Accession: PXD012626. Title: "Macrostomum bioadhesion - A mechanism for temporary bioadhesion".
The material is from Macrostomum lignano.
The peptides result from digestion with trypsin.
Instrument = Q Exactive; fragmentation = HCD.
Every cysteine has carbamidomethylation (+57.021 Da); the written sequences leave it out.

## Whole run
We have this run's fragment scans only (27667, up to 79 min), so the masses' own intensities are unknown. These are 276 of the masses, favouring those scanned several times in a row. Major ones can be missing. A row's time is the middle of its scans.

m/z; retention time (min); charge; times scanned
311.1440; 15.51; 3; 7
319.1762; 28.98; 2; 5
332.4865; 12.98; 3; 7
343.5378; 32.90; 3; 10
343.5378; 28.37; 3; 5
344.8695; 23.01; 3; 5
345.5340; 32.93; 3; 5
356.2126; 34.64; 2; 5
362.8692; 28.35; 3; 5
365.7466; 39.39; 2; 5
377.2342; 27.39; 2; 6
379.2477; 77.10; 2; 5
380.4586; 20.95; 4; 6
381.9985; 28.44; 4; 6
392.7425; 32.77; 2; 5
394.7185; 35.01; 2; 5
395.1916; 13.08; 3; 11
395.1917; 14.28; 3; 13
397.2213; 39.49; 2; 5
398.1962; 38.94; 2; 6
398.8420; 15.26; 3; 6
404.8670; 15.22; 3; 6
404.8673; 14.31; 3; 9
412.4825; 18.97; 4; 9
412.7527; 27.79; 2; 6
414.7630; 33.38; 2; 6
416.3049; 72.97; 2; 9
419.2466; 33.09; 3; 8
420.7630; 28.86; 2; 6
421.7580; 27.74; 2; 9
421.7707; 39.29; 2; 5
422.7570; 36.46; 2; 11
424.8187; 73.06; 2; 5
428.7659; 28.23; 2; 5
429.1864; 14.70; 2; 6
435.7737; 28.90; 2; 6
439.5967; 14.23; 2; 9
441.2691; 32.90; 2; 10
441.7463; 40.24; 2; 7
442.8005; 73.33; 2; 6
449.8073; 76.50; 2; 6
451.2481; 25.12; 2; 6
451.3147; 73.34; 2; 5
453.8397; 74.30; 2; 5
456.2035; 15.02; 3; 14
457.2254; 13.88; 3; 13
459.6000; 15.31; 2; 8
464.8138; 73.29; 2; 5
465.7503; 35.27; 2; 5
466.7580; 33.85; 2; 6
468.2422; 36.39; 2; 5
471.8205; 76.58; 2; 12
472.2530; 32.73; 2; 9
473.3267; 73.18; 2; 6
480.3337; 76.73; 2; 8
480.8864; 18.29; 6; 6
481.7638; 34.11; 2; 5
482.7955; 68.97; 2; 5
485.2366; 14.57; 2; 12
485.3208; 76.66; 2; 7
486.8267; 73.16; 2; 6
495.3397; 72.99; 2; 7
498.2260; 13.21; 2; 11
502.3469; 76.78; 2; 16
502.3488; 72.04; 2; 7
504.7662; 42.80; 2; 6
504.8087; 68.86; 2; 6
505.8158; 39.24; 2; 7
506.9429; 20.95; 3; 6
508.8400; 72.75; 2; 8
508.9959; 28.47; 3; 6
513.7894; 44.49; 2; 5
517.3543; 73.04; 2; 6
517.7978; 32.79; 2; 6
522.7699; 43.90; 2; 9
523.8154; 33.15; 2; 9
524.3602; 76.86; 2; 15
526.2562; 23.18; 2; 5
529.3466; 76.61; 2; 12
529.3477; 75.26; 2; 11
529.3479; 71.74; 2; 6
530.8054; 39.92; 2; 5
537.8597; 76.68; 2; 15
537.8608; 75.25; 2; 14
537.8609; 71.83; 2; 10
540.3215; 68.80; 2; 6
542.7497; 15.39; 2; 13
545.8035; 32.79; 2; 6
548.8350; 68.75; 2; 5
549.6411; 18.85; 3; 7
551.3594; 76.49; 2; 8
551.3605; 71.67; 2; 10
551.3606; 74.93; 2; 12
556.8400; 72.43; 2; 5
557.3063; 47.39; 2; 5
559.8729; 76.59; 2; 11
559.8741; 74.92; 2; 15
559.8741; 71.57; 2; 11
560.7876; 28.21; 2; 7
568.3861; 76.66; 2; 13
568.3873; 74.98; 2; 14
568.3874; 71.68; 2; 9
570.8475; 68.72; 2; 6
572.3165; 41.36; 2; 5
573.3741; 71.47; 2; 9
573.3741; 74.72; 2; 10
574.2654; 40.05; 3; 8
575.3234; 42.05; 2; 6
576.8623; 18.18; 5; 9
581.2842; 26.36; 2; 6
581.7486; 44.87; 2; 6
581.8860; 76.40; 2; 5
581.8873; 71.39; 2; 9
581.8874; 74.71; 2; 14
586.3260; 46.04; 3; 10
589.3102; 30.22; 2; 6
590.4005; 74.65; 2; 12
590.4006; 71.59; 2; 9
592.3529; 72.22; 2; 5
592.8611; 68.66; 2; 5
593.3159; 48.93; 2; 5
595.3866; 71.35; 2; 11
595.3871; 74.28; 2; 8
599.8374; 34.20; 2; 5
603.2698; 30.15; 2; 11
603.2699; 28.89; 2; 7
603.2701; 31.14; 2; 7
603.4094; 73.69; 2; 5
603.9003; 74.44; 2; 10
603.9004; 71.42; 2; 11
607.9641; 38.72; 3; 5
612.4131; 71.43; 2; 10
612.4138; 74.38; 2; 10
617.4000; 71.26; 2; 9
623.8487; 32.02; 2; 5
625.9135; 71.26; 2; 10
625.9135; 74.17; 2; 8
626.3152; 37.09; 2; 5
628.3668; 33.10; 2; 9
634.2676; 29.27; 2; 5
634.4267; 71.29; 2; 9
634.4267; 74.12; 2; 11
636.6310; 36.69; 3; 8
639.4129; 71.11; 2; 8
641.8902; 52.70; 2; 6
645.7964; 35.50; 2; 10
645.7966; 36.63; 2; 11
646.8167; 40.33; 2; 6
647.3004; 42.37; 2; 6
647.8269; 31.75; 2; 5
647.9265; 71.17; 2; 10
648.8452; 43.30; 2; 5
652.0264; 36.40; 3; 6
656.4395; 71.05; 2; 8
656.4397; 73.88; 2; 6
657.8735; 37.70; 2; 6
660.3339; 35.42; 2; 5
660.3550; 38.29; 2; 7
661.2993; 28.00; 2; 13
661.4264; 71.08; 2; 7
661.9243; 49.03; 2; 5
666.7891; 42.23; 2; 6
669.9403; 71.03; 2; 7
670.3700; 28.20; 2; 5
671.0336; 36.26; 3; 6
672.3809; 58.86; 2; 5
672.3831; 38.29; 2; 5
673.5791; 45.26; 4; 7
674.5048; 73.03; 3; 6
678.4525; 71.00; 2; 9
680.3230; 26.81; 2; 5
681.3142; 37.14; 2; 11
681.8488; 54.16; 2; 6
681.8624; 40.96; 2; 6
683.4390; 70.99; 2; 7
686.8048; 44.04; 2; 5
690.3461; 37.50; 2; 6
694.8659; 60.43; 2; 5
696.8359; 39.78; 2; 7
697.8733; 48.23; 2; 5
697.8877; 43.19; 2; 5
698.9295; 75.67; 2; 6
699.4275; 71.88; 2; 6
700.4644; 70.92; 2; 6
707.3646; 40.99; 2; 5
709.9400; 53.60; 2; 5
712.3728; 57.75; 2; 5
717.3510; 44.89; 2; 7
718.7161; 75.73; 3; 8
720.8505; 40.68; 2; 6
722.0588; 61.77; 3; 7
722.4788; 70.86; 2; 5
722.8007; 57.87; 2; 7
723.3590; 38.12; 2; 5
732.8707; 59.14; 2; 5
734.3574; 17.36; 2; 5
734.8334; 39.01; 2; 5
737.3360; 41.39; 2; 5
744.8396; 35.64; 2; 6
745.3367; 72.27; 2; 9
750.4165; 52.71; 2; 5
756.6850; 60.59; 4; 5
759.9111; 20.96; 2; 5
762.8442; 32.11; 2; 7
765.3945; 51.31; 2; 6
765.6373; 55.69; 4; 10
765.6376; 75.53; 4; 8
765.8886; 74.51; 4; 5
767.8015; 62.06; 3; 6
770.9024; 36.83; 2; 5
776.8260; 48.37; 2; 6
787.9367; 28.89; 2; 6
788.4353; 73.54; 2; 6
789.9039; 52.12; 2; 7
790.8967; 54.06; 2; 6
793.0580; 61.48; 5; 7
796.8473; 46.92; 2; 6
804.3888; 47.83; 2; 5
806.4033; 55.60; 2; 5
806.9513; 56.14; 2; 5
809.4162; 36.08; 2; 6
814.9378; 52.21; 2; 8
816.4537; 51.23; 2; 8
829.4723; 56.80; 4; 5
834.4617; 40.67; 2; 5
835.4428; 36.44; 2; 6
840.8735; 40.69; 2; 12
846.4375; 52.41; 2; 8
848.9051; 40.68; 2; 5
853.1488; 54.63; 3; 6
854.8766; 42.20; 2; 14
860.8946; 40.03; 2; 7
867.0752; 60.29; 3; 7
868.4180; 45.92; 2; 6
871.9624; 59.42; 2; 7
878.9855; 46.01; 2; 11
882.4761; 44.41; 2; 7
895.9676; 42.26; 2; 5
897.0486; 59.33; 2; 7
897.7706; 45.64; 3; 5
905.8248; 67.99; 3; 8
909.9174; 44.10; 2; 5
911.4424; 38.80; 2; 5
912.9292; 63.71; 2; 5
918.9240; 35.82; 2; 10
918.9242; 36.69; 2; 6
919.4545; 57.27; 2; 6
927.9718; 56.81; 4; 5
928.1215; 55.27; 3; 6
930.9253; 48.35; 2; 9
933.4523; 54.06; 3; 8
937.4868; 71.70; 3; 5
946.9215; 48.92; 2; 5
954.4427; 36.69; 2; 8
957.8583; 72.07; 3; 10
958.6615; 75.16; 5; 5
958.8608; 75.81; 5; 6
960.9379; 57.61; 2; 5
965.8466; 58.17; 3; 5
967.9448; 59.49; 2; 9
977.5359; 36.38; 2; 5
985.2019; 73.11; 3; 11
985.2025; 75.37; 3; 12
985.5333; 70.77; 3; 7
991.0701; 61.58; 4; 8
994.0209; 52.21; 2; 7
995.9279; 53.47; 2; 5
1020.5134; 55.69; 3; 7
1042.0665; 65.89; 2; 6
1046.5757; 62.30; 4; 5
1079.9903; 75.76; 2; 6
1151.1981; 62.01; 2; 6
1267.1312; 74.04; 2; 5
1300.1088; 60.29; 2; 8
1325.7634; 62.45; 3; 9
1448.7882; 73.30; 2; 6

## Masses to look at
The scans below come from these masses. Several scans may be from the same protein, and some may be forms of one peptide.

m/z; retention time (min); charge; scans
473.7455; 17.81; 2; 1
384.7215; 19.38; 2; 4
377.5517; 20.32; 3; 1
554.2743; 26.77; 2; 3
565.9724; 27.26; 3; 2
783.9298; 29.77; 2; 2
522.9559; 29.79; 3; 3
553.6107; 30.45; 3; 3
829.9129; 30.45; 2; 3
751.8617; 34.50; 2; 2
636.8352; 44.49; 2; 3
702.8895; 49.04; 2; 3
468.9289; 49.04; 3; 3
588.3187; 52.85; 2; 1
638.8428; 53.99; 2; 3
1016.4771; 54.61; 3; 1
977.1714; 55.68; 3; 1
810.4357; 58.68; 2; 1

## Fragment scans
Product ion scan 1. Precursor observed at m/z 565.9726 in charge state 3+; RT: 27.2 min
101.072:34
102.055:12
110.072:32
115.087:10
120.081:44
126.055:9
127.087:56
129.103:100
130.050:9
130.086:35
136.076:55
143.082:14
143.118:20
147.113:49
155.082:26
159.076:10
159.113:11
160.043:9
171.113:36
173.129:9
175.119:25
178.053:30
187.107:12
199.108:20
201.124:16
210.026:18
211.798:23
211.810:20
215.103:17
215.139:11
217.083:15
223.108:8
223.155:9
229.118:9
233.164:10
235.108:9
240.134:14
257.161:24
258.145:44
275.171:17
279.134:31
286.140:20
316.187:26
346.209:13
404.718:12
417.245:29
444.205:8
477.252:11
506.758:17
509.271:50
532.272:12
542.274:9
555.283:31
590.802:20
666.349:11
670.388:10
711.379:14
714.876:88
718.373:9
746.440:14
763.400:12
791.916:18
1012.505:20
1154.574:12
Identified fragments:
101.072,imm(Q)
129.103,y1-H2O
130.086,y1-NH3
143.118,a2
147.113,y1
171.113,b2
257.161,y2-H2O
258.145,y2-NH3
275.171,y2
286.140,VDA internal
346.209,y3
417.245,y4
509.271,y14 3+
532.272,y5
666.349,y12 2+
711.379,b14 2+
714.876,y13 2+
718.373,y7
763.400,y14 2+
791.916,y15 2+
Call: LGPPTQRLDSVDAAQK
Certainty: 99%

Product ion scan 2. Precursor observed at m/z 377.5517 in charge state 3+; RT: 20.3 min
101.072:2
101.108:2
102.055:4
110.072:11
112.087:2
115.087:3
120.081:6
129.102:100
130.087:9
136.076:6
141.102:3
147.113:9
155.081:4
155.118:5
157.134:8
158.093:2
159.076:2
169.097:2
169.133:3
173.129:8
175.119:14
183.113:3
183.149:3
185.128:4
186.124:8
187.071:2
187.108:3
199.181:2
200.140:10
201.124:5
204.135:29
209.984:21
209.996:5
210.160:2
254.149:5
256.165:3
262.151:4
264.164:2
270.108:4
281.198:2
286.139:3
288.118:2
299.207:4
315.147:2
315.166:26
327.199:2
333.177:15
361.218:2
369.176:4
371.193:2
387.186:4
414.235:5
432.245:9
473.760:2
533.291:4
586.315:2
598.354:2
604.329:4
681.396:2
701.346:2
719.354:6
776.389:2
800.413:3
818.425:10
Identified fragments:
101.108,imm(K)
102.055,imm(E)
129.102,y1-H2O
130.087,y1-NH3
147.113,y1
157.134,a2
185.128,b2
186.124,y2-H2O
187.108,y2-NH3
204.135,y2
264.164,b5 2+
270.108,DAT-H2O internal
286.139,VDA internal
288.118,DAT internal
299.207,AKV internal
315.166,y3-H2O
333.177,y3
387.186,VDAT internal
414.235,y4-H2O
432.245,y4
473.760,y9 2+
533.291,y5
586.315,y6-H2O
598.354,b6
604.329,y6
681.396,b7-H2O
701.346,y7-H2O
719.354,y7
800.413,y8-H2O
818.425,y8
Call: LAKVDATVEGK
Certainty: 99%

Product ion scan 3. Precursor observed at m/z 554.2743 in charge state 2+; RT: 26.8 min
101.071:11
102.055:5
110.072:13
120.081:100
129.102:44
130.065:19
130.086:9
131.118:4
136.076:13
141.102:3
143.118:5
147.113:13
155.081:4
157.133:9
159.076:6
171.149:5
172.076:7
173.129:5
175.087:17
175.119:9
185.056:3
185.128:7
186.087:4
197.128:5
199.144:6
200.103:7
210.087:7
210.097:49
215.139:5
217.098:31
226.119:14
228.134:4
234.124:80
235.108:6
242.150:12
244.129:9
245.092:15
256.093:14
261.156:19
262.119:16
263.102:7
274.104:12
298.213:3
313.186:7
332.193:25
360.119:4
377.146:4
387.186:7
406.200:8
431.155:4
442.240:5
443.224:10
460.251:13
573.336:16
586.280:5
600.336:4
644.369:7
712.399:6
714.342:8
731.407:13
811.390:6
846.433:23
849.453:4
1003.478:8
Identified fragments:
101.071,imm(Q)
120.081,imm(F)
129.102,y1-H2O
130.086,y1-NH3
147.113,y1
157.133,AL-CO internal
159.076,SA internal
185.128,AL internal
186.087,AN internal
200.103,QA internal
234.124,a2
235.108,FD-CO internal
242.150,LQ internal
244.129,y2-NH3
245.092,b2-NH3
256.093,DSA-H2O internal
261.156,y2
262.119,b2
263.102,FD internal
274.104,DSA internal
313.186,ALQ internal
332.193,y3
360.119,b3-NH3
377.146,b3
387.186,DSAL internal
442.240,y4-H2O
443.224,y4-NH3
460.251,y4
573.336,y5
644.369,y6
731.407,y7
846.433,y8
Call: NFDSALQANK
Certainty: 99%

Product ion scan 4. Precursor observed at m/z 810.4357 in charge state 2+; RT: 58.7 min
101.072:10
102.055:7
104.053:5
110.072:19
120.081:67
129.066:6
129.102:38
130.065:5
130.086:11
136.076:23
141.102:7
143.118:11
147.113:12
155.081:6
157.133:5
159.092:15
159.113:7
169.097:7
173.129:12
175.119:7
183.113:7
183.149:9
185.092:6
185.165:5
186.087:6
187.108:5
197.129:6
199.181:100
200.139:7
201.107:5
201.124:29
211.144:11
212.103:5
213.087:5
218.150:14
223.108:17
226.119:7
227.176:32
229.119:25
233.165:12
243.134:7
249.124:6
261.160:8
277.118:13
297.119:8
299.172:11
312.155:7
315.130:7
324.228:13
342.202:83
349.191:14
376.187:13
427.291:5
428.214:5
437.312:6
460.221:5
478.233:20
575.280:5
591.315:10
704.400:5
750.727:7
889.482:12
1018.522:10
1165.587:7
Identified fragments:
101.072,imm(Q)
102.055,imm(E)
104.053,imm(M)
120.081,imm(F)
129.102,y1-H2O
130.086,y1-NH3
147.113,y1
186.087,GQ internal
199.181,a2
200.139,y2-H2O
201.124,y2-NH3
218.150,y2
227.176,b2
229.119,ID internal
233.165,LF-CO internal
243.134,IE internal
249.124,FE-CO internal
261.160,LF internal
277.118,FE internal
297.119,EGQ-H2O internal
299.172,GQL internal
315.130,EGQ internal
342.202,b3
349.191,y3
376.187,DLF internal
428.214,EGQL internal
460.221,y4-H2O
478.233,y4
591.315,y5
704.400,y6
889.482,y8
1018.522,y9
1165.587,y10
Call: LIDLFEGQLIEMAK
Certainty: 99%

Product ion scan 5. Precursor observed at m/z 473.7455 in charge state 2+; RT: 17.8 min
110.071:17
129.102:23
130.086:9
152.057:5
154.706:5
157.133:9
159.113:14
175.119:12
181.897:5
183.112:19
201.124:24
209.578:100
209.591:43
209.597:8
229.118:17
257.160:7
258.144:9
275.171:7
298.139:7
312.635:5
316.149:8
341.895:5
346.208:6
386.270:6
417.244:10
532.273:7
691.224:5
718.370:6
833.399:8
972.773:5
Compared with scan 1, the neutral mass is about 749.42 Da lighter. Shared peaks include that scan's y2, y3, y4, y5 and y7.
Identified fragments:
129.102,y1-H2O
130.086,y1-NH3
201.124,a2
229.118,b2
257.160,y2-H2O
258.144,y2-NH3
275.171,y2
298.139,b3-H2O
316.149,b3
346.208,y3
417.244,y4
532.273,y5
718.370,y7
833.399,y8
Call: LDSVDAAQK
Certainty: 99%

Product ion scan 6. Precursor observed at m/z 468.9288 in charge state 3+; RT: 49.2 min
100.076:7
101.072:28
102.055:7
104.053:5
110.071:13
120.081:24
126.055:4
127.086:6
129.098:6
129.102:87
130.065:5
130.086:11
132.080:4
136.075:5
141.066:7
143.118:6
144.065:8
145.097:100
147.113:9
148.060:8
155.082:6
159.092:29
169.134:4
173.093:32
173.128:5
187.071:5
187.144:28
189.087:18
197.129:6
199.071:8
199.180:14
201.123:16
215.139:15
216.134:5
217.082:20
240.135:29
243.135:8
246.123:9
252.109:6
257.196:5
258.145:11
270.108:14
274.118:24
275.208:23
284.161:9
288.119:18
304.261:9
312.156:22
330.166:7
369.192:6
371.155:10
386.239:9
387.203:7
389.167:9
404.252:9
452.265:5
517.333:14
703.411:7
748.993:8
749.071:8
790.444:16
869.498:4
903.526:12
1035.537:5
Identified fragments:
102.055,imm(E)
129.102,y1-H2O
130.086,y1-NH3
145.097,a2
147.113,y1
155.082,b2-H2O
159.092,imm(W)
173.093,b2
257.196,y2-H2O
270.108,b3-H2O
275.208,y2
288.119,b3
312.156,DTI-H2O internal
330.166,DTI internal
369.192,ISW-H2O internal
371.155,b4-H2O
386.239,y3-H2O
387.203,ISW internal
389.167,b4
404.252,y3
452.265,y7 2+
517.333,y4
703.411,y5
790.444,y6
903.526,y7
Call: TADTIISWLEKK
Certainty: 99%

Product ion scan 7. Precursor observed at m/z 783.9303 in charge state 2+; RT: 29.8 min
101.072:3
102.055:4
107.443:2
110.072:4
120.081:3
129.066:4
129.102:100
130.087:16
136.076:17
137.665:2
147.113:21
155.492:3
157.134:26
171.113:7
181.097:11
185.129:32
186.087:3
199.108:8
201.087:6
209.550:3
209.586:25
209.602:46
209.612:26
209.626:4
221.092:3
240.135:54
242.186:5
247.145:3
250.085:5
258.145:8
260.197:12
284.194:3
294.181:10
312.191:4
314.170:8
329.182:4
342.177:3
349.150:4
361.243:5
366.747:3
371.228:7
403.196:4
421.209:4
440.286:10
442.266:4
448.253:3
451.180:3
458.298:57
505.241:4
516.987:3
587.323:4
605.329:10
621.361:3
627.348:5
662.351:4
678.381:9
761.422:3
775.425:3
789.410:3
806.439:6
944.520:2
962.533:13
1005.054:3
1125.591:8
Identified fragments:
101.072,imm(Q)
102.055,imm(E)
129.102,y1-H2O
130.087,y1-NH3
136.076,imm(Y)
147.113,y1
157.134,a2
171.113,PT-CO internal
181.097,PT-H2O internal
185.129,b2
186.087,QG internal
199.108,PT internal
201.087,AE internal
221.092,YG internal
240.135,EK-H2O internal
242.186,y2-H2O
258.145,EK internal
260.197,y2
294.181,PTI-H2O internal
312.191,PTI internal
314.170,b3
329.182,AEK internal
342.177,GVQG internal
349.150,QGY internal
361.243,y3
403.196,EKY-H2O internal
421.209,EKY internal
440.286,y4-H2O
442.266,b4
448.253,KYGV internal
458.298,y4
587.323,b5-H2O
605.329,b5
621.361,y5
627.348,y11 2+
662.351,b6
678.381,y6
761.422,b7
775.425,precursor-NH3 2+
789.410,y7-NH3
806.439,y7
944.520,y9-H2O
962.533,y9
1125.591,y10
Call: LAEKYGVQGYPTIK
Certainty: 99%

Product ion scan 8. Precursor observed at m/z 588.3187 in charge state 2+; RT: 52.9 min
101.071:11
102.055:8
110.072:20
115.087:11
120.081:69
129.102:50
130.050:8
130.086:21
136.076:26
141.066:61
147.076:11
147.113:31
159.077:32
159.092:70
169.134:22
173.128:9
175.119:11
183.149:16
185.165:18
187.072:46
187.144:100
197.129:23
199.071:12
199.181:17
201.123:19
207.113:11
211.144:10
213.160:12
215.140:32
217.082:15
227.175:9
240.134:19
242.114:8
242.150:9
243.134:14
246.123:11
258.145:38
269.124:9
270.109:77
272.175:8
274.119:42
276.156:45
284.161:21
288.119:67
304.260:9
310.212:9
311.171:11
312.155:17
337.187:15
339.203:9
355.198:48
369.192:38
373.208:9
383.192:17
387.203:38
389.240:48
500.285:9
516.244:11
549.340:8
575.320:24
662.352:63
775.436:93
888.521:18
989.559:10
Identified fragments:
102.055,imm(E)
129.102,y1-H2O
130.086,y1-NH3
147.113,y1
159.077,a2
159.092,imm(W)
173.128,IS-CO internal
187.072,b2
187.144,TI-CO internal
197.129,TI-H2O internal
199.071,DT-H2O internal
199.181,II-CO internal
201.123,IS internal
215.140,TI internal
217.082,DT internal
227.175,II internal
243.134,LE internal
246.123,SW-CO internal
258.145,y2-H2O
270.109,b3-H2O
274.119,SW internal
276.156,y2
288.119,b3
369.192,ISW-H2O internal
383.192,b4-H2O
387.203,ISW internal
389.240,y3
500.285,IISW internal
516.244,SWLE internal
575.320,y4
662.352,y5
775.436,y6
888.521,y7
989.559,y8
Call: ADTIISWLEK
Certainty: 99%

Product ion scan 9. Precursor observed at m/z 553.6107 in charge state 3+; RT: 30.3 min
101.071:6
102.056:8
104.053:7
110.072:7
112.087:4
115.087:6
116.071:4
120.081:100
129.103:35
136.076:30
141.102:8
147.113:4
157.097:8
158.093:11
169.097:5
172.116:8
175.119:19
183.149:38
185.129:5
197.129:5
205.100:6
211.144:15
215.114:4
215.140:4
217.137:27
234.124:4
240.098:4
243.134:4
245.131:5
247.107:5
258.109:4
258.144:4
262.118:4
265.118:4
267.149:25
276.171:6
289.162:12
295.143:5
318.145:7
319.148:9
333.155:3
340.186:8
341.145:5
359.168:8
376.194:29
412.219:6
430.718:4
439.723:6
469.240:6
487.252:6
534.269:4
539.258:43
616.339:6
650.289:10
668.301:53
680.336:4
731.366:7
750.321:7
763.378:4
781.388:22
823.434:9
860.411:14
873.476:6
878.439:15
Identified fragments:
101.071,imm(Q)
102.056,imm(E)
112.087,imm(R-NH3)
120.081,imm(F)
136.076,imm(Y)
158.093,y1-NH3
175.119,y1
183.149,PI-CO internal
211.144,PI internal
215.114,y2-NH3
215.140,IE-CO internal
240.098,EQ-H2O internal
243.134,IE internal
258.109,EQ internal
258.144,KE internal
267.149,a2
276.171,FK internal
289.162,y3
295.143,b2
340.186,PIE internal
359.168,y4-NH3
376.194,y4
430.718,b7-H2O 2+
439.723,b7 2+
487.252,KEQT internal
534.269,b4-H2O
539.258,y5
650.289,y6-H2O
668.301,y6
680.336,b5
763.378,b6-H2O
781.388,b6
878.439,b7
Call: FFKEQTPIEYSGGR
Certainty: 99%

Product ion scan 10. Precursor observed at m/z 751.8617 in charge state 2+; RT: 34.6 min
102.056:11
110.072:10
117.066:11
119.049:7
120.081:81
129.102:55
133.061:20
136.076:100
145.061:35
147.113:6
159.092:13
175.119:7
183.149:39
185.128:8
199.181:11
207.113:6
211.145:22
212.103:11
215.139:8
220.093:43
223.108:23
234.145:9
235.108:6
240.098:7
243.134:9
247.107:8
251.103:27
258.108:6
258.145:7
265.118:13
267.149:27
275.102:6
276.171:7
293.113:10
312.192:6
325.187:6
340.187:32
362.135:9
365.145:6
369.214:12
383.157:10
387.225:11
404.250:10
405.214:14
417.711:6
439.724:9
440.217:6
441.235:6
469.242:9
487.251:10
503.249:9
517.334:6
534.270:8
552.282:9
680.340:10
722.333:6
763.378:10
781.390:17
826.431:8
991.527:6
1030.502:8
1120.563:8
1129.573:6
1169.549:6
Relative to scan 9, this peptide measures about 156.10 Da lighter. Shared peaks include scan 9's b5, b6 and b7 2+. Moved by the same mass: that scan's y3 to 133.061 (y2 here), y4 to 220.093 (y3 here), y5 to 383.157 (y4 here).
Identified fragments:
102.056,imm(E)
117.066,SG-CO internal
120.081,imm(F)
133.061,y2
136.076,imm(Y)
145.061,SG internal
183.149,PI-CO internal
211.145,PI internal
215.139,IE-CO internal
220.093,y3
223.108,YS-CO internal
240.098,EQ-H2O internal
243.134,IE internal
251.103,YS internal
258.108,EQ internal
258.145,KE internal
265.118,EY-CO internal
267.149,a2
275.102,EY-H2O internal
276.171,FK internal
293.113,EY internal
312.192,TPI internal
340.187,PIE internal
365.145,y4-H2O
383.157,y4
405.214,FKE internal
439.724,b7 2+
441.235,TPIE internal
487.251,KEQT internal
503.249,PIEY internal
534.270,b4-H2O
552.282,b4
680.340,b5
722.333,y7
763.378,b6-H2O
781.390,b6
991.527,b8
1120.563,b9
Call: FFKEQTPIEYSGG
Certainty: 99%

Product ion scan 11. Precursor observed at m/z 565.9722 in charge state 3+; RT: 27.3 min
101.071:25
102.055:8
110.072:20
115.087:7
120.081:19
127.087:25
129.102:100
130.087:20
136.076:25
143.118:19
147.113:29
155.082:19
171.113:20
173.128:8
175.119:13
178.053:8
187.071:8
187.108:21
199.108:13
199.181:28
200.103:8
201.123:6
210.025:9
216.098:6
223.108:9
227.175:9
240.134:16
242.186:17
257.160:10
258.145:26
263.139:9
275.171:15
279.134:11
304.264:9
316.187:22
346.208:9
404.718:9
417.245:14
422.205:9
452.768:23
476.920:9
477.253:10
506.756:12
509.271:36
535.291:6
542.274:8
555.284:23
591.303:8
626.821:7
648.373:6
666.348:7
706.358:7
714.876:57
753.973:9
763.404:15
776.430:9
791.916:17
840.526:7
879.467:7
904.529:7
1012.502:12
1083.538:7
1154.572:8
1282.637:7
Same precursor as scan 1 and at about the same time. Shared peaks include scan 1's y2, y3, y4, y12 2+, y13 2+, y14 2+, y14 3+ and y15 2+.
Identified fragments:
101.071,imm(Q)
129.102,y1-H2O
130.087,y1-NH3
143.118,a2
147.113,y1
171.113,b2
257.160,y2-H2O
258.145,y2-NH3
275.171,y2
346.208,y3
417.245,y4
476.920,y13 3+
477.253,y13 3+ M+1
509.271,y14 3+
666.348,y12 2+
706.358,y13-NH3 2+
714.876,y13 2+
763.404,y14 2+
791.916,y15 2+
Call: LGPPTQRLDSVDAAQK
Certainty: 99%

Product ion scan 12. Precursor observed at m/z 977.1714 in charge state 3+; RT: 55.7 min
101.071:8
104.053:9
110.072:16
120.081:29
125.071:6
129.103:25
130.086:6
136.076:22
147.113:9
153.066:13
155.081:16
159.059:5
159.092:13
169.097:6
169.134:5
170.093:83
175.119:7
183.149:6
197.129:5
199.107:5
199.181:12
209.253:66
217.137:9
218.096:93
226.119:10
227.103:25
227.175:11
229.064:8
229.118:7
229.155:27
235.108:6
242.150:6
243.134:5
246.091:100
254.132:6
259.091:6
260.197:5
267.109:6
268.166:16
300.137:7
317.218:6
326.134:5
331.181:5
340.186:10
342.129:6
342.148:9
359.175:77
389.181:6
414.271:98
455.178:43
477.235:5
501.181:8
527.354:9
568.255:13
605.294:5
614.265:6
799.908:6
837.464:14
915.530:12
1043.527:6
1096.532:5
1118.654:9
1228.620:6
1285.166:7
Identified fragments: -
Call: none found

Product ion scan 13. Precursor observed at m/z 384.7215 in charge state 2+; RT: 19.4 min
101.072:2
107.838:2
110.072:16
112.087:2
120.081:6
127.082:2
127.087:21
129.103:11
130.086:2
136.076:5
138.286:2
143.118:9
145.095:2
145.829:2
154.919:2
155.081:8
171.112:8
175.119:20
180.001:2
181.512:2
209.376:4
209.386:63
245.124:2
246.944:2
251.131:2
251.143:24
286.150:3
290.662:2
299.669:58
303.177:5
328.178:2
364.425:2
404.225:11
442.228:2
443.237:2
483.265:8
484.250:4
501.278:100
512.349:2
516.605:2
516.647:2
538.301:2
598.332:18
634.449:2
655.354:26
Against scan 11, the neutral mass is about 927.47 Da lighter. The peaks in common include that scan's b2. Moved by the same mass, divided by the ion's charge: scan 11's y13 2+ to 251.143 (y4 2+ here), y14 2+ to 299.669 (y5 2+ here), y15 2+ to 328.178 (y6 2+ here).
Identified fragments:
101.072,imm(Q)
112.087,imm(R-NH3)
127.087,GP-CO internal
143.118,a2
155.081,GP internal
171.112,b2
175.119,y1
251.143,y4 2+
286.150,y2-NH3
290.662,y5-H2O 2+
299.669,y5 2+
303.177,y2
328.178,y6 2+
404.225,y3
483.265,y4-H2O
484.250,y4-NH3
501.278,y4
598.332,y5
655.354,y6
Call: LGPPTQR
Certainty: 99%

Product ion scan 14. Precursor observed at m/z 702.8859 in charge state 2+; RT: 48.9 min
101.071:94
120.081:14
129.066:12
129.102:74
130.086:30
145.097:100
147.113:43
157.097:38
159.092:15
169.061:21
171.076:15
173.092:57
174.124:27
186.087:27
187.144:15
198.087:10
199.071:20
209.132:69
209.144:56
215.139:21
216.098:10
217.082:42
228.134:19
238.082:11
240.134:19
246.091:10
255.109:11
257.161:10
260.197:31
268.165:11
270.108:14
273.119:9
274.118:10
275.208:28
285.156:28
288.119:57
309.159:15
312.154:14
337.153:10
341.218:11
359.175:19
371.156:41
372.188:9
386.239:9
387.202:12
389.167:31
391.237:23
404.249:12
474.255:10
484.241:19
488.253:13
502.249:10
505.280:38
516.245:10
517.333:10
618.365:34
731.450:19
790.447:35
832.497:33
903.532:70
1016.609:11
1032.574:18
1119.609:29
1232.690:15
The same neutral mass as scan 6, in a different charge state and at about the same time. Shared peaks include scan 6's b3, b4, y1, y2, y3, y4, y6 and y7.
Identified fragments:
129.102,y1-H2O
130.086,y1-NH3
145.097,a2
147.113,y1
159.092,imm(W)
173.092,b2
270.108,b3-H2O
275.208,y2
288.119,b3
371.156,b4-H2O
386.239,y3-H2O
387.202,ISW internal
389.167,b4
404.249,y3
474.255,a5
484.241,b5-H2O
502.249,b5
516.245,SWLE internal
517.333,y4
790.447,y6
903.532,y7
1016.609,y8
1232.690,y10
Call: TADTIISWLEKK
Certainty: 90%

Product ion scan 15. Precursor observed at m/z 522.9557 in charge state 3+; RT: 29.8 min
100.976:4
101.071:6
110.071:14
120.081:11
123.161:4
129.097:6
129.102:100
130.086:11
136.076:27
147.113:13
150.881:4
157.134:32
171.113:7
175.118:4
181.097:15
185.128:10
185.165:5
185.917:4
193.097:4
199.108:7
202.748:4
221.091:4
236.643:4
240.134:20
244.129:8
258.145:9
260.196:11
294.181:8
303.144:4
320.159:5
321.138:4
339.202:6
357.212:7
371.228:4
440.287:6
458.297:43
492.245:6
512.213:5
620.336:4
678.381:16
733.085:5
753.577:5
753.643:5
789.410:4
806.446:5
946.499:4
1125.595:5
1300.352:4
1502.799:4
The same neutral mass as scan 7, in a different charge state and at about the same time. Recurring here: that scan's b2, y1, y2, y4, y6, y7 and y10.
Identified fragments:
101.071,imm(Q)
129.102,y1-H2O
130.086,y1-NH3
136.076,imm(Y)
147.113,y1
157.134,a2
185.128,b2
260.196,y2
320.159,YGV internal
440.287,y4-H2O
458.297,y4
492.245,AEKY internal
678.381,y6
789.410,y7-NH3
806.446,y7
946.499,b9
1125.595,y10
Call: LAEKYGVQGYPTIK
Certainty: 99%

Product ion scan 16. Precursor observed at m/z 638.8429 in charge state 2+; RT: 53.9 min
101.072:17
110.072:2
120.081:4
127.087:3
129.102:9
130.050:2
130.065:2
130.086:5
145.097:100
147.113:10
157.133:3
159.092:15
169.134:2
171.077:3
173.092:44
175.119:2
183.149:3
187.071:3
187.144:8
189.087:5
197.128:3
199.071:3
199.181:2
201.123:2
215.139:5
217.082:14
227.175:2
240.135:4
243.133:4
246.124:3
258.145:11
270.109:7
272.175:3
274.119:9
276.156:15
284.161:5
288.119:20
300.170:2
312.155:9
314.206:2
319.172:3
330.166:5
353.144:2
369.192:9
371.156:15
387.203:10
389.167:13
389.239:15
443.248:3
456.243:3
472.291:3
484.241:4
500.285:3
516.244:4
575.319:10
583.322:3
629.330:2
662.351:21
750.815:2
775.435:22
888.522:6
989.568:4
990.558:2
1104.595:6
Against scan 8, this peptide measures about 101.05 Da heavier. The peaks in common include that scan's y1, y2, y3, y4, y5, y6, y7 and y8. Moved by the same mass: scan 8's b2 to 288.119 (b3 here), b3 to 389.167 (b4 here).
Identified fragments:
129.102,y1-H2O
130.086,y1-NH3
145.097,a2
147.113,y1
159.092,imm(W)
173.092,b2
187.071,AD internal
187.144,TI-CO internal
189.087,DT-CO internal
197.128,TI-H2O internal
199.071,DT-H2O internal
199.181,II-CO internal
201.123,IS internal
215.139,TI internal
217.082,DT internal
227.175,II internal
243.133,LE internal
246.124,SW-CO internal
258.145,y2-H2O
270.109,b3-H2O
272.175,WL-CO internal
274.119,SW internal
276.156,y2
288.119,b3
300.170,WL internal
312.155,DTI-H2O internal
314.206,IIS internal
330.166,DTI internal
369.192,ISW-H2O internal
371.156,b4-H2O
387.203,ISW internal
389.167,b4
389.239,y3
443.248,DTII internal
484.241,b5-H2O
500.285,IISW internal
516.244,SWLE internal
575.319,y4
662.351,y5
775.435,y6
888.522,y7
989.568,y8
1104.595,y9
Call: TADTIISWLEK
Certainty: 99%

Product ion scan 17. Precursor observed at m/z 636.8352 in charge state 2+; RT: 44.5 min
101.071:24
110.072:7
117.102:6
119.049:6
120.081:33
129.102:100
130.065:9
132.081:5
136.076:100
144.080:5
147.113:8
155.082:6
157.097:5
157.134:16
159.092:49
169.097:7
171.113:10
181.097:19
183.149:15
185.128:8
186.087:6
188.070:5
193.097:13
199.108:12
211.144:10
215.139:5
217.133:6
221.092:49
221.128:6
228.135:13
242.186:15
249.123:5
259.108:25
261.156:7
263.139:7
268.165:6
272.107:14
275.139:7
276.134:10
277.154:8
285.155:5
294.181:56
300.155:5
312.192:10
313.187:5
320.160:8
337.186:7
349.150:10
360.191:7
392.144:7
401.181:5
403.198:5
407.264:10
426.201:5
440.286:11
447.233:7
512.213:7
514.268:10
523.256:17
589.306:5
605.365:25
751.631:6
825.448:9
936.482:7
Identified fragments:
101.071,imm(Q)
120.081,imm(F)
136.076,imm(Y)
193.097,a2
221.092,b2
277.154,y2-NH3
285.155,GVQ internal
294.181,y2
312.192,PTI internal
320.160,b3
349.150,QGY internal
407.264,y3
440.286,PTIK internal
605.365,y5
825.448,y7
936.482,y8-NH3
Call: YGVQGYPTIKF
Certainty: 99%

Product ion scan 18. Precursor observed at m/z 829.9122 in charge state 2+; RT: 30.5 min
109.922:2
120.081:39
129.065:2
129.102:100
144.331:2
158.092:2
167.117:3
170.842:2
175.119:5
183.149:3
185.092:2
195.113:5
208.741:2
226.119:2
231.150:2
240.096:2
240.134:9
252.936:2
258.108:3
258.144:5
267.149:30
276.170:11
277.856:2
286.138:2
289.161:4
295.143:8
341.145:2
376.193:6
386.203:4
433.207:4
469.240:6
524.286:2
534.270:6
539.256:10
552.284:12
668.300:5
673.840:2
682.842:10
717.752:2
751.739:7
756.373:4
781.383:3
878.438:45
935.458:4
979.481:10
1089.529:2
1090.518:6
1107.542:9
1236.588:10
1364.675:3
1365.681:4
Same neutral mass as scan 9, in a different charge state and at about the same time. Shared peaks include that scan's b2, b6, b7, y1, y3, y4, y5 and y6.
Identified fragments:
120.081,imm(F)
158.092,y1-NH3
175.119,y1
240.096,EQ-H2O internal
240.134,KE-H2O internal
258.108,EQ internal
258.144,KE internal
267.149,a2
276.170,FK internal
289.161,y3
295.143,b2
376.193,y4
386.203,KEQ internal
524.286,a4
534.270,b4-H2O
539.256,y5
552.284,b4
668.300,y6
673.840,y12-H2O 2+
682.842,y12 2+
756.373,y13 2+
781.383,b6
878.438,b7
979.481,y9
1089.529,y10-H2O
1090.518,y10-NH3
1107.542,y10
1236.588,y11
1364.675,y12
1365.681,y12 M+1
Call: FFKEQTPIEYSGGR
Certainty: 99%

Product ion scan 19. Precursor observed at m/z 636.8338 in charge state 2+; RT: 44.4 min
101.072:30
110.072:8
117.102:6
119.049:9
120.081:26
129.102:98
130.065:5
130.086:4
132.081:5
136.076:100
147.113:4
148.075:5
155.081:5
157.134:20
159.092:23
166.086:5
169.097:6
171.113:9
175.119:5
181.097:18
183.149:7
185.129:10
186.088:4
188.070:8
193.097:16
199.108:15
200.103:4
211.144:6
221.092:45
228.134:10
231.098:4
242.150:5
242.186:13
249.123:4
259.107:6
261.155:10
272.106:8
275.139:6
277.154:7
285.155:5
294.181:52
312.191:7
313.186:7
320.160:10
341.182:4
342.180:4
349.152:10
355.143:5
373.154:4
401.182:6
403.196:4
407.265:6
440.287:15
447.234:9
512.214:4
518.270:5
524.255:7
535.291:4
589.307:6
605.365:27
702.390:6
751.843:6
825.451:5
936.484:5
The same precursor as scan 17 and at about the same time. Shared peaks include scan 17's b2, b3, y2, y3, y5 and y7.
Identified fragments:
101.072,imm(Q)
120.081,imm(F)
136.076,imm(Y)
148.075,y1-H2O
166.086,y1
193.097,a2
221.092,b2
277.154,y2-NH3
285.155,GVQ internal
294.181,y2
312.191,PTI internal
320.160,b3
342.180,GVQG internal
349.152,QGY internal
407.265,y3
440.287,PTIK internal
605.365,y5
825.451,y7
936.484,y8-NH3
Call: YGVQGYPTIKF
Certainty: 99%

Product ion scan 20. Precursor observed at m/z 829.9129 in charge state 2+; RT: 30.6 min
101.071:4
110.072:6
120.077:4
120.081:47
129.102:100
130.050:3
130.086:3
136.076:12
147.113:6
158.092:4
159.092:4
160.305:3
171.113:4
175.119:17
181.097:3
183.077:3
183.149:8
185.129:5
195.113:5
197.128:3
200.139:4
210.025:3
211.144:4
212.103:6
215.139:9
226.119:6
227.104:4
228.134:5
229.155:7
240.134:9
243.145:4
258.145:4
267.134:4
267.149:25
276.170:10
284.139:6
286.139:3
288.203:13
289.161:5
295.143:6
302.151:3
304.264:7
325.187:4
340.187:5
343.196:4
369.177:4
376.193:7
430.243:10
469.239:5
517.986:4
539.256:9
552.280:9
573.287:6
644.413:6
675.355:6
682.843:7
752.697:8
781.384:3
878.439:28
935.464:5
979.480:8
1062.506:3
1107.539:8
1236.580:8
The same neutral mass as scan 9, in a different charge state and at about the same time. The peaks in common include that scan's b2, b6, b7, y1, y3, y4 and y5.
Identified fragments:
101.071,imm(Q)
120.081,imm(F)
136.076,imm(Y)
158.092,y1-NH3
175.119,y1
267.149,a2
289.161,y3
295.143,b2
340.187,PIE internal
376.193,y4
539.256,y5
552.280,b4
682.843,y12 2+
781.384,b6
878.439,b7
979.480,y9
1107.539,y10
1236.580,y11
Call: FFKEQTPIEYSGGR
Certainty: 99%

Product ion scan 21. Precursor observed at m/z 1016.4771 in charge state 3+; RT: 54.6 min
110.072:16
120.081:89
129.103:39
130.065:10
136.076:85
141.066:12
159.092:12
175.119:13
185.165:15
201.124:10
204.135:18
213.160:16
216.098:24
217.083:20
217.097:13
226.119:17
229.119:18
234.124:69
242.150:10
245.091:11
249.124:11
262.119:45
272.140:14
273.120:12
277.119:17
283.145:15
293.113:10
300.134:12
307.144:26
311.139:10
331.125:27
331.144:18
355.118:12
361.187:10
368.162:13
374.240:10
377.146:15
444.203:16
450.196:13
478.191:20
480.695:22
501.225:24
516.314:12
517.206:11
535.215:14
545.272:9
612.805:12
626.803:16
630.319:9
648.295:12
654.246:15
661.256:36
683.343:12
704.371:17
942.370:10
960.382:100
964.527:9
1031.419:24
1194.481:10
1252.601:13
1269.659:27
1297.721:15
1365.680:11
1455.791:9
Identified fragments:
110.072,imm(H)
120.081,imm(F)
129.103,y1-H2O
136.076,imm(Y)
159.092,imm(W)
185.165,LV-CO internal
201.124,VE-CO internal
213.160,LV internal
229.119,VE internal
234.124,a2
242.150,LQ internal
245.091,b2-NH3
249.124,EF-CO internal
262.119,b2
272.140,P(ox)W-CO internal
277.119,EF internal
283.145,FY-CO internal
300.134,P(ox)W internal
307.144,y2
311.139,FY internal
355.118,CGH internal
377.146,b3
444.203,y3
480.695,y7 2+
501.225,y4
517.206,b5-H2O
535.215,b5
545.272,b10 2+
626.803,b11 2+
648.295,b6
654.246,P(ox)WCGH internal
661.256,y5
683.343,b12 2+
960.382,y7
1031.419,y8
1194.481,y9
1252.601,b11
1365.680,b12
Call: NFDSALQANKYILVEFYAP(ox)WCGHCK
Certainty: 70%
Other possibilities: NFDSALQANKYILVEFYAPW(ox)CGHCK, probability 5%
The peaks do not settle the modification site.

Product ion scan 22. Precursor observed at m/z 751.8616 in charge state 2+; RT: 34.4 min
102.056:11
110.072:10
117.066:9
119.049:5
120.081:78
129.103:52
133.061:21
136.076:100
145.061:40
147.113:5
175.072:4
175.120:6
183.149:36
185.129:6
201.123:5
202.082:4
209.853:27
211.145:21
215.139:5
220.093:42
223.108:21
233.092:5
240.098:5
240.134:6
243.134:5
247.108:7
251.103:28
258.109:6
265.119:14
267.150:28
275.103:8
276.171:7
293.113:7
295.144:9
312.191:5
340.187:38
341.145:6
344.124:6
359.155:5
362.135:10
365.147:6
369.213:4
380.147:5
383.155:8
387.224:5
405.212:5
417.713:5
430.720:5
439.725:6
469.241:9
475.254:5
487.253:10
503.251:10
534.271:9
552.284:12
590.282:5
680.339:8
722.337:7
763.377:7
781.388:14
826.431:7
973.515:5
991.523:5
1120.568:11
The same precursor as scan 10 and at about the same time. Shared peaks include scan 10's b6, b7 2+, b8, b9, y2, y3, y4 and y7.
Identified fragments:
102.056,imm(E)
117.066,SG-CO internal
120.081,imm(F)
133.061,y2
136.076,imm(Y)
145.061,SG internal
183.149,PI-CO internal
202.082,y3-H2O
211.145,PI internal
215.139,IE-CO internal
220.093,y3
223.108,YS-CO internal
233.092,YS-H2O internal
240.098,EQ-H2O internal
243.134,IE internal
251.103,YS internal
258.109,EQ internal
265.119,EY-CO internal
267.150,a2
275.103,EY-H2O internal
276.171,FK internal
293.113,EY internal
295.144,b2
312.191,TPI internal
340.187,PIE internal
341.145,EQT-H2O internal
359.155,EQT internal
362.135,EYS-H2O internal
365.147,y4-H2O
380.147,EYS internal
383.155,y4
405.212,FKE internal
430.720,b7-H2O 2+
439.725,b7 2+
487.253,KEQT internal
503.251,PIEY internal
534.271,b4-H2O
552.284,b4
590.282,PIEYS internal
680.339,b5
722.337,y7
763.377,b6-H2O
781.388,b6
973.515,b8-H2O
991.523,b8
1120.568,b9
Call: FFKEQTPIEYSGG
Certainty: 99%

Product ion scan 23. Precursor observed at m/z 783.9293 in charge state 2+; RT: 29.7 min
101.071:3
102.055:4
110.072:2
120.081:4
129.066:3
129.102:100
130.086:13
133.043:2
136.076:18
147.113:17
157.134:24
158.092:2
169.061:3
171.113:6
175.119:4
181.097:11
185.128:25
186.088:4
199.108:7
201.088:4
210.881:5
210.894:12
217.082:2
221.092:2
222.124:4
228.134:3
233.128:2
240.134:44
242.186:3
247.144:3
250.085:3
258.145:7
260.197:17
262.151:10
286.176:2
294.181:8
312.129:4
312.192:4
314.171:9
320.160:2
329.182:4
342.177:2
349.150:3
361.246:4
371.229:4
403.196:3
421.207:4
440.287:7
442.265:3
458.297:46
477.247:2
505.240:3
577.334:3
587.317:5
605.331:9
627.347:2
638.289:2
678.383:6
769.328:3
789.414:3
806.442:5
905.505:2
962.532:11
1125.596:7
The same neutral mass as scan 15, in a different charge state and at about the same time. Recurring here: that scan's b2, y1, y2, y4, y6, y7 and y10.
Identified fragments:
101.071,imm(Q)
102.055,imm(E)
129.102,y1-H2O
130.086,y1-NH3
136.076,imm(Y)
147.113,y1
157.134,a2
158.092,QG-CO internal
171.113,PT-CO internal
181.097,PT-H2O internal
185.128,b2
186.088,QG internal
199.108,PT internal
201.088,AE internal
221.092,YG internal
228.134,VQ internal
240.134,EK-H2O internal
242.186,y2-H2O
258.145,EK internal
260.197,y2
286.176,a3
294.181,PTI-H2O internal
312.192,PTI internal
314.171,b3
320.160,YGV internal
329.182,AEK internal
342.177,GVQG internal
349.150,QGY internal
361.246,y3
403.196,EKY-H2O internal
421.207,EKY internal
440.287,y4-H2O
442.265,b4
458.297,y4
577.334,a5
587.317,b5-H2O
605.331,b5
627.347,y11 2+
678.383,y6
789.414,y7-NH3
806.442,y7
905.505,y8
962.532,y9
1125.596,y10
Call: LAEKYGVQGYPTIK
Certainty: 99%

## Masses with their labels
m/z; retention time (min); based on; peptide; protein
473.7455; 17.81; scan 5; LDSVDAAQK; Protein disulfide-isomerase (A0A1I8HRX2)
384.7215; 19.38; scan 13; LGPPTQR; Protein disulfide-isomerase (A0A1I8HRX2)
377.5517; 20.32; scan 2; LAKVDATVEGK; Protein disulfide-isomerase (A0A1I8HRX2)
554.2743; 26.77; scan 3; NFDSALQANK; Protein disulfide-isomerase (A0A1I8HRX2)
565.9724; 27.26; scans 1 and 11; LGPPTQRLDSVDAAQK; Protein disulfide-isomerase (A0A1I8HRX2)
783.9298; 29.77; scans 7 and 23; LAEKYGVQGYPTIK; Protein disulfide-isomerase (A0A1I8HRX2)
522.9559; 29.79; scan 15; LAEKYGVQGYPTIK; Protein disulfide-isomerase (A0A1I8HRX2)
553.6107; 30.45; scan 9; FFKEQTPIEYSGGR; Protein disulfide-isomerase (A0A1I8HRX2)
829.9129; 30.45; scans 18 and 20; FFKEQTPIEYSGGR; Protein disulfide-isomerase (A0A1I8HRX2)
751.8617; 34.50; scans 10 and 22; FFKEQTPIEYSGG; Protein disulfide-isomerase (A0A1I8HRX2)
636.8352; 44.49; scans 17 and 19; YGVQGYPTIKF; Protein disulfide-isomerase (A0A1I8HRX2)
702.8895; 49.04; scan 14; TADTIISWLEKK; Protein disulfide-isomerase (A0A1I8HRX2)
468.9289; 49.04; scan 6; TADTIISWLEKK; Protein disulfide-isomerase (A0A1I8HRX2)
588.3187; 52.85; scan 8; ADTIISWLEK; Protein disulfide-isomerase (A0A1I8HRX2)
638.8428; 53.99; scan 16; TADTIISWLEK; Protein disulfide-isomerase (A0A1I8HRX2)
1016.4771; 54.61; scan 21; NFDSALQANKYILVEFYAP(ox)WCGHCK (uncertain); Protein disulfide-isomerase (A0A1I8HRX2), if the peptide is right
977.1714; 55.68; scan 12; unassigned; -
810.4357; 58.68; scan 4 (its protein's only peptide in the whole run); LIDLFEGQLIEMAK; WSC domain-containing protein (A0A1I8GUK0) (rests on one peptide)

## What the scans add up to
- Scans 1, 2, 3, 5, 6, 7, 8, 9, 10, 11, 13, 14, 15, 16, 17, 18, 19, 20, 22 and 23: 12 peptides of Protein disulfide-isomerase (A0A1I8HRX2). These scans cover residues 35-44 and 81-147 of its 493 residues. Scan 21 may belong here too.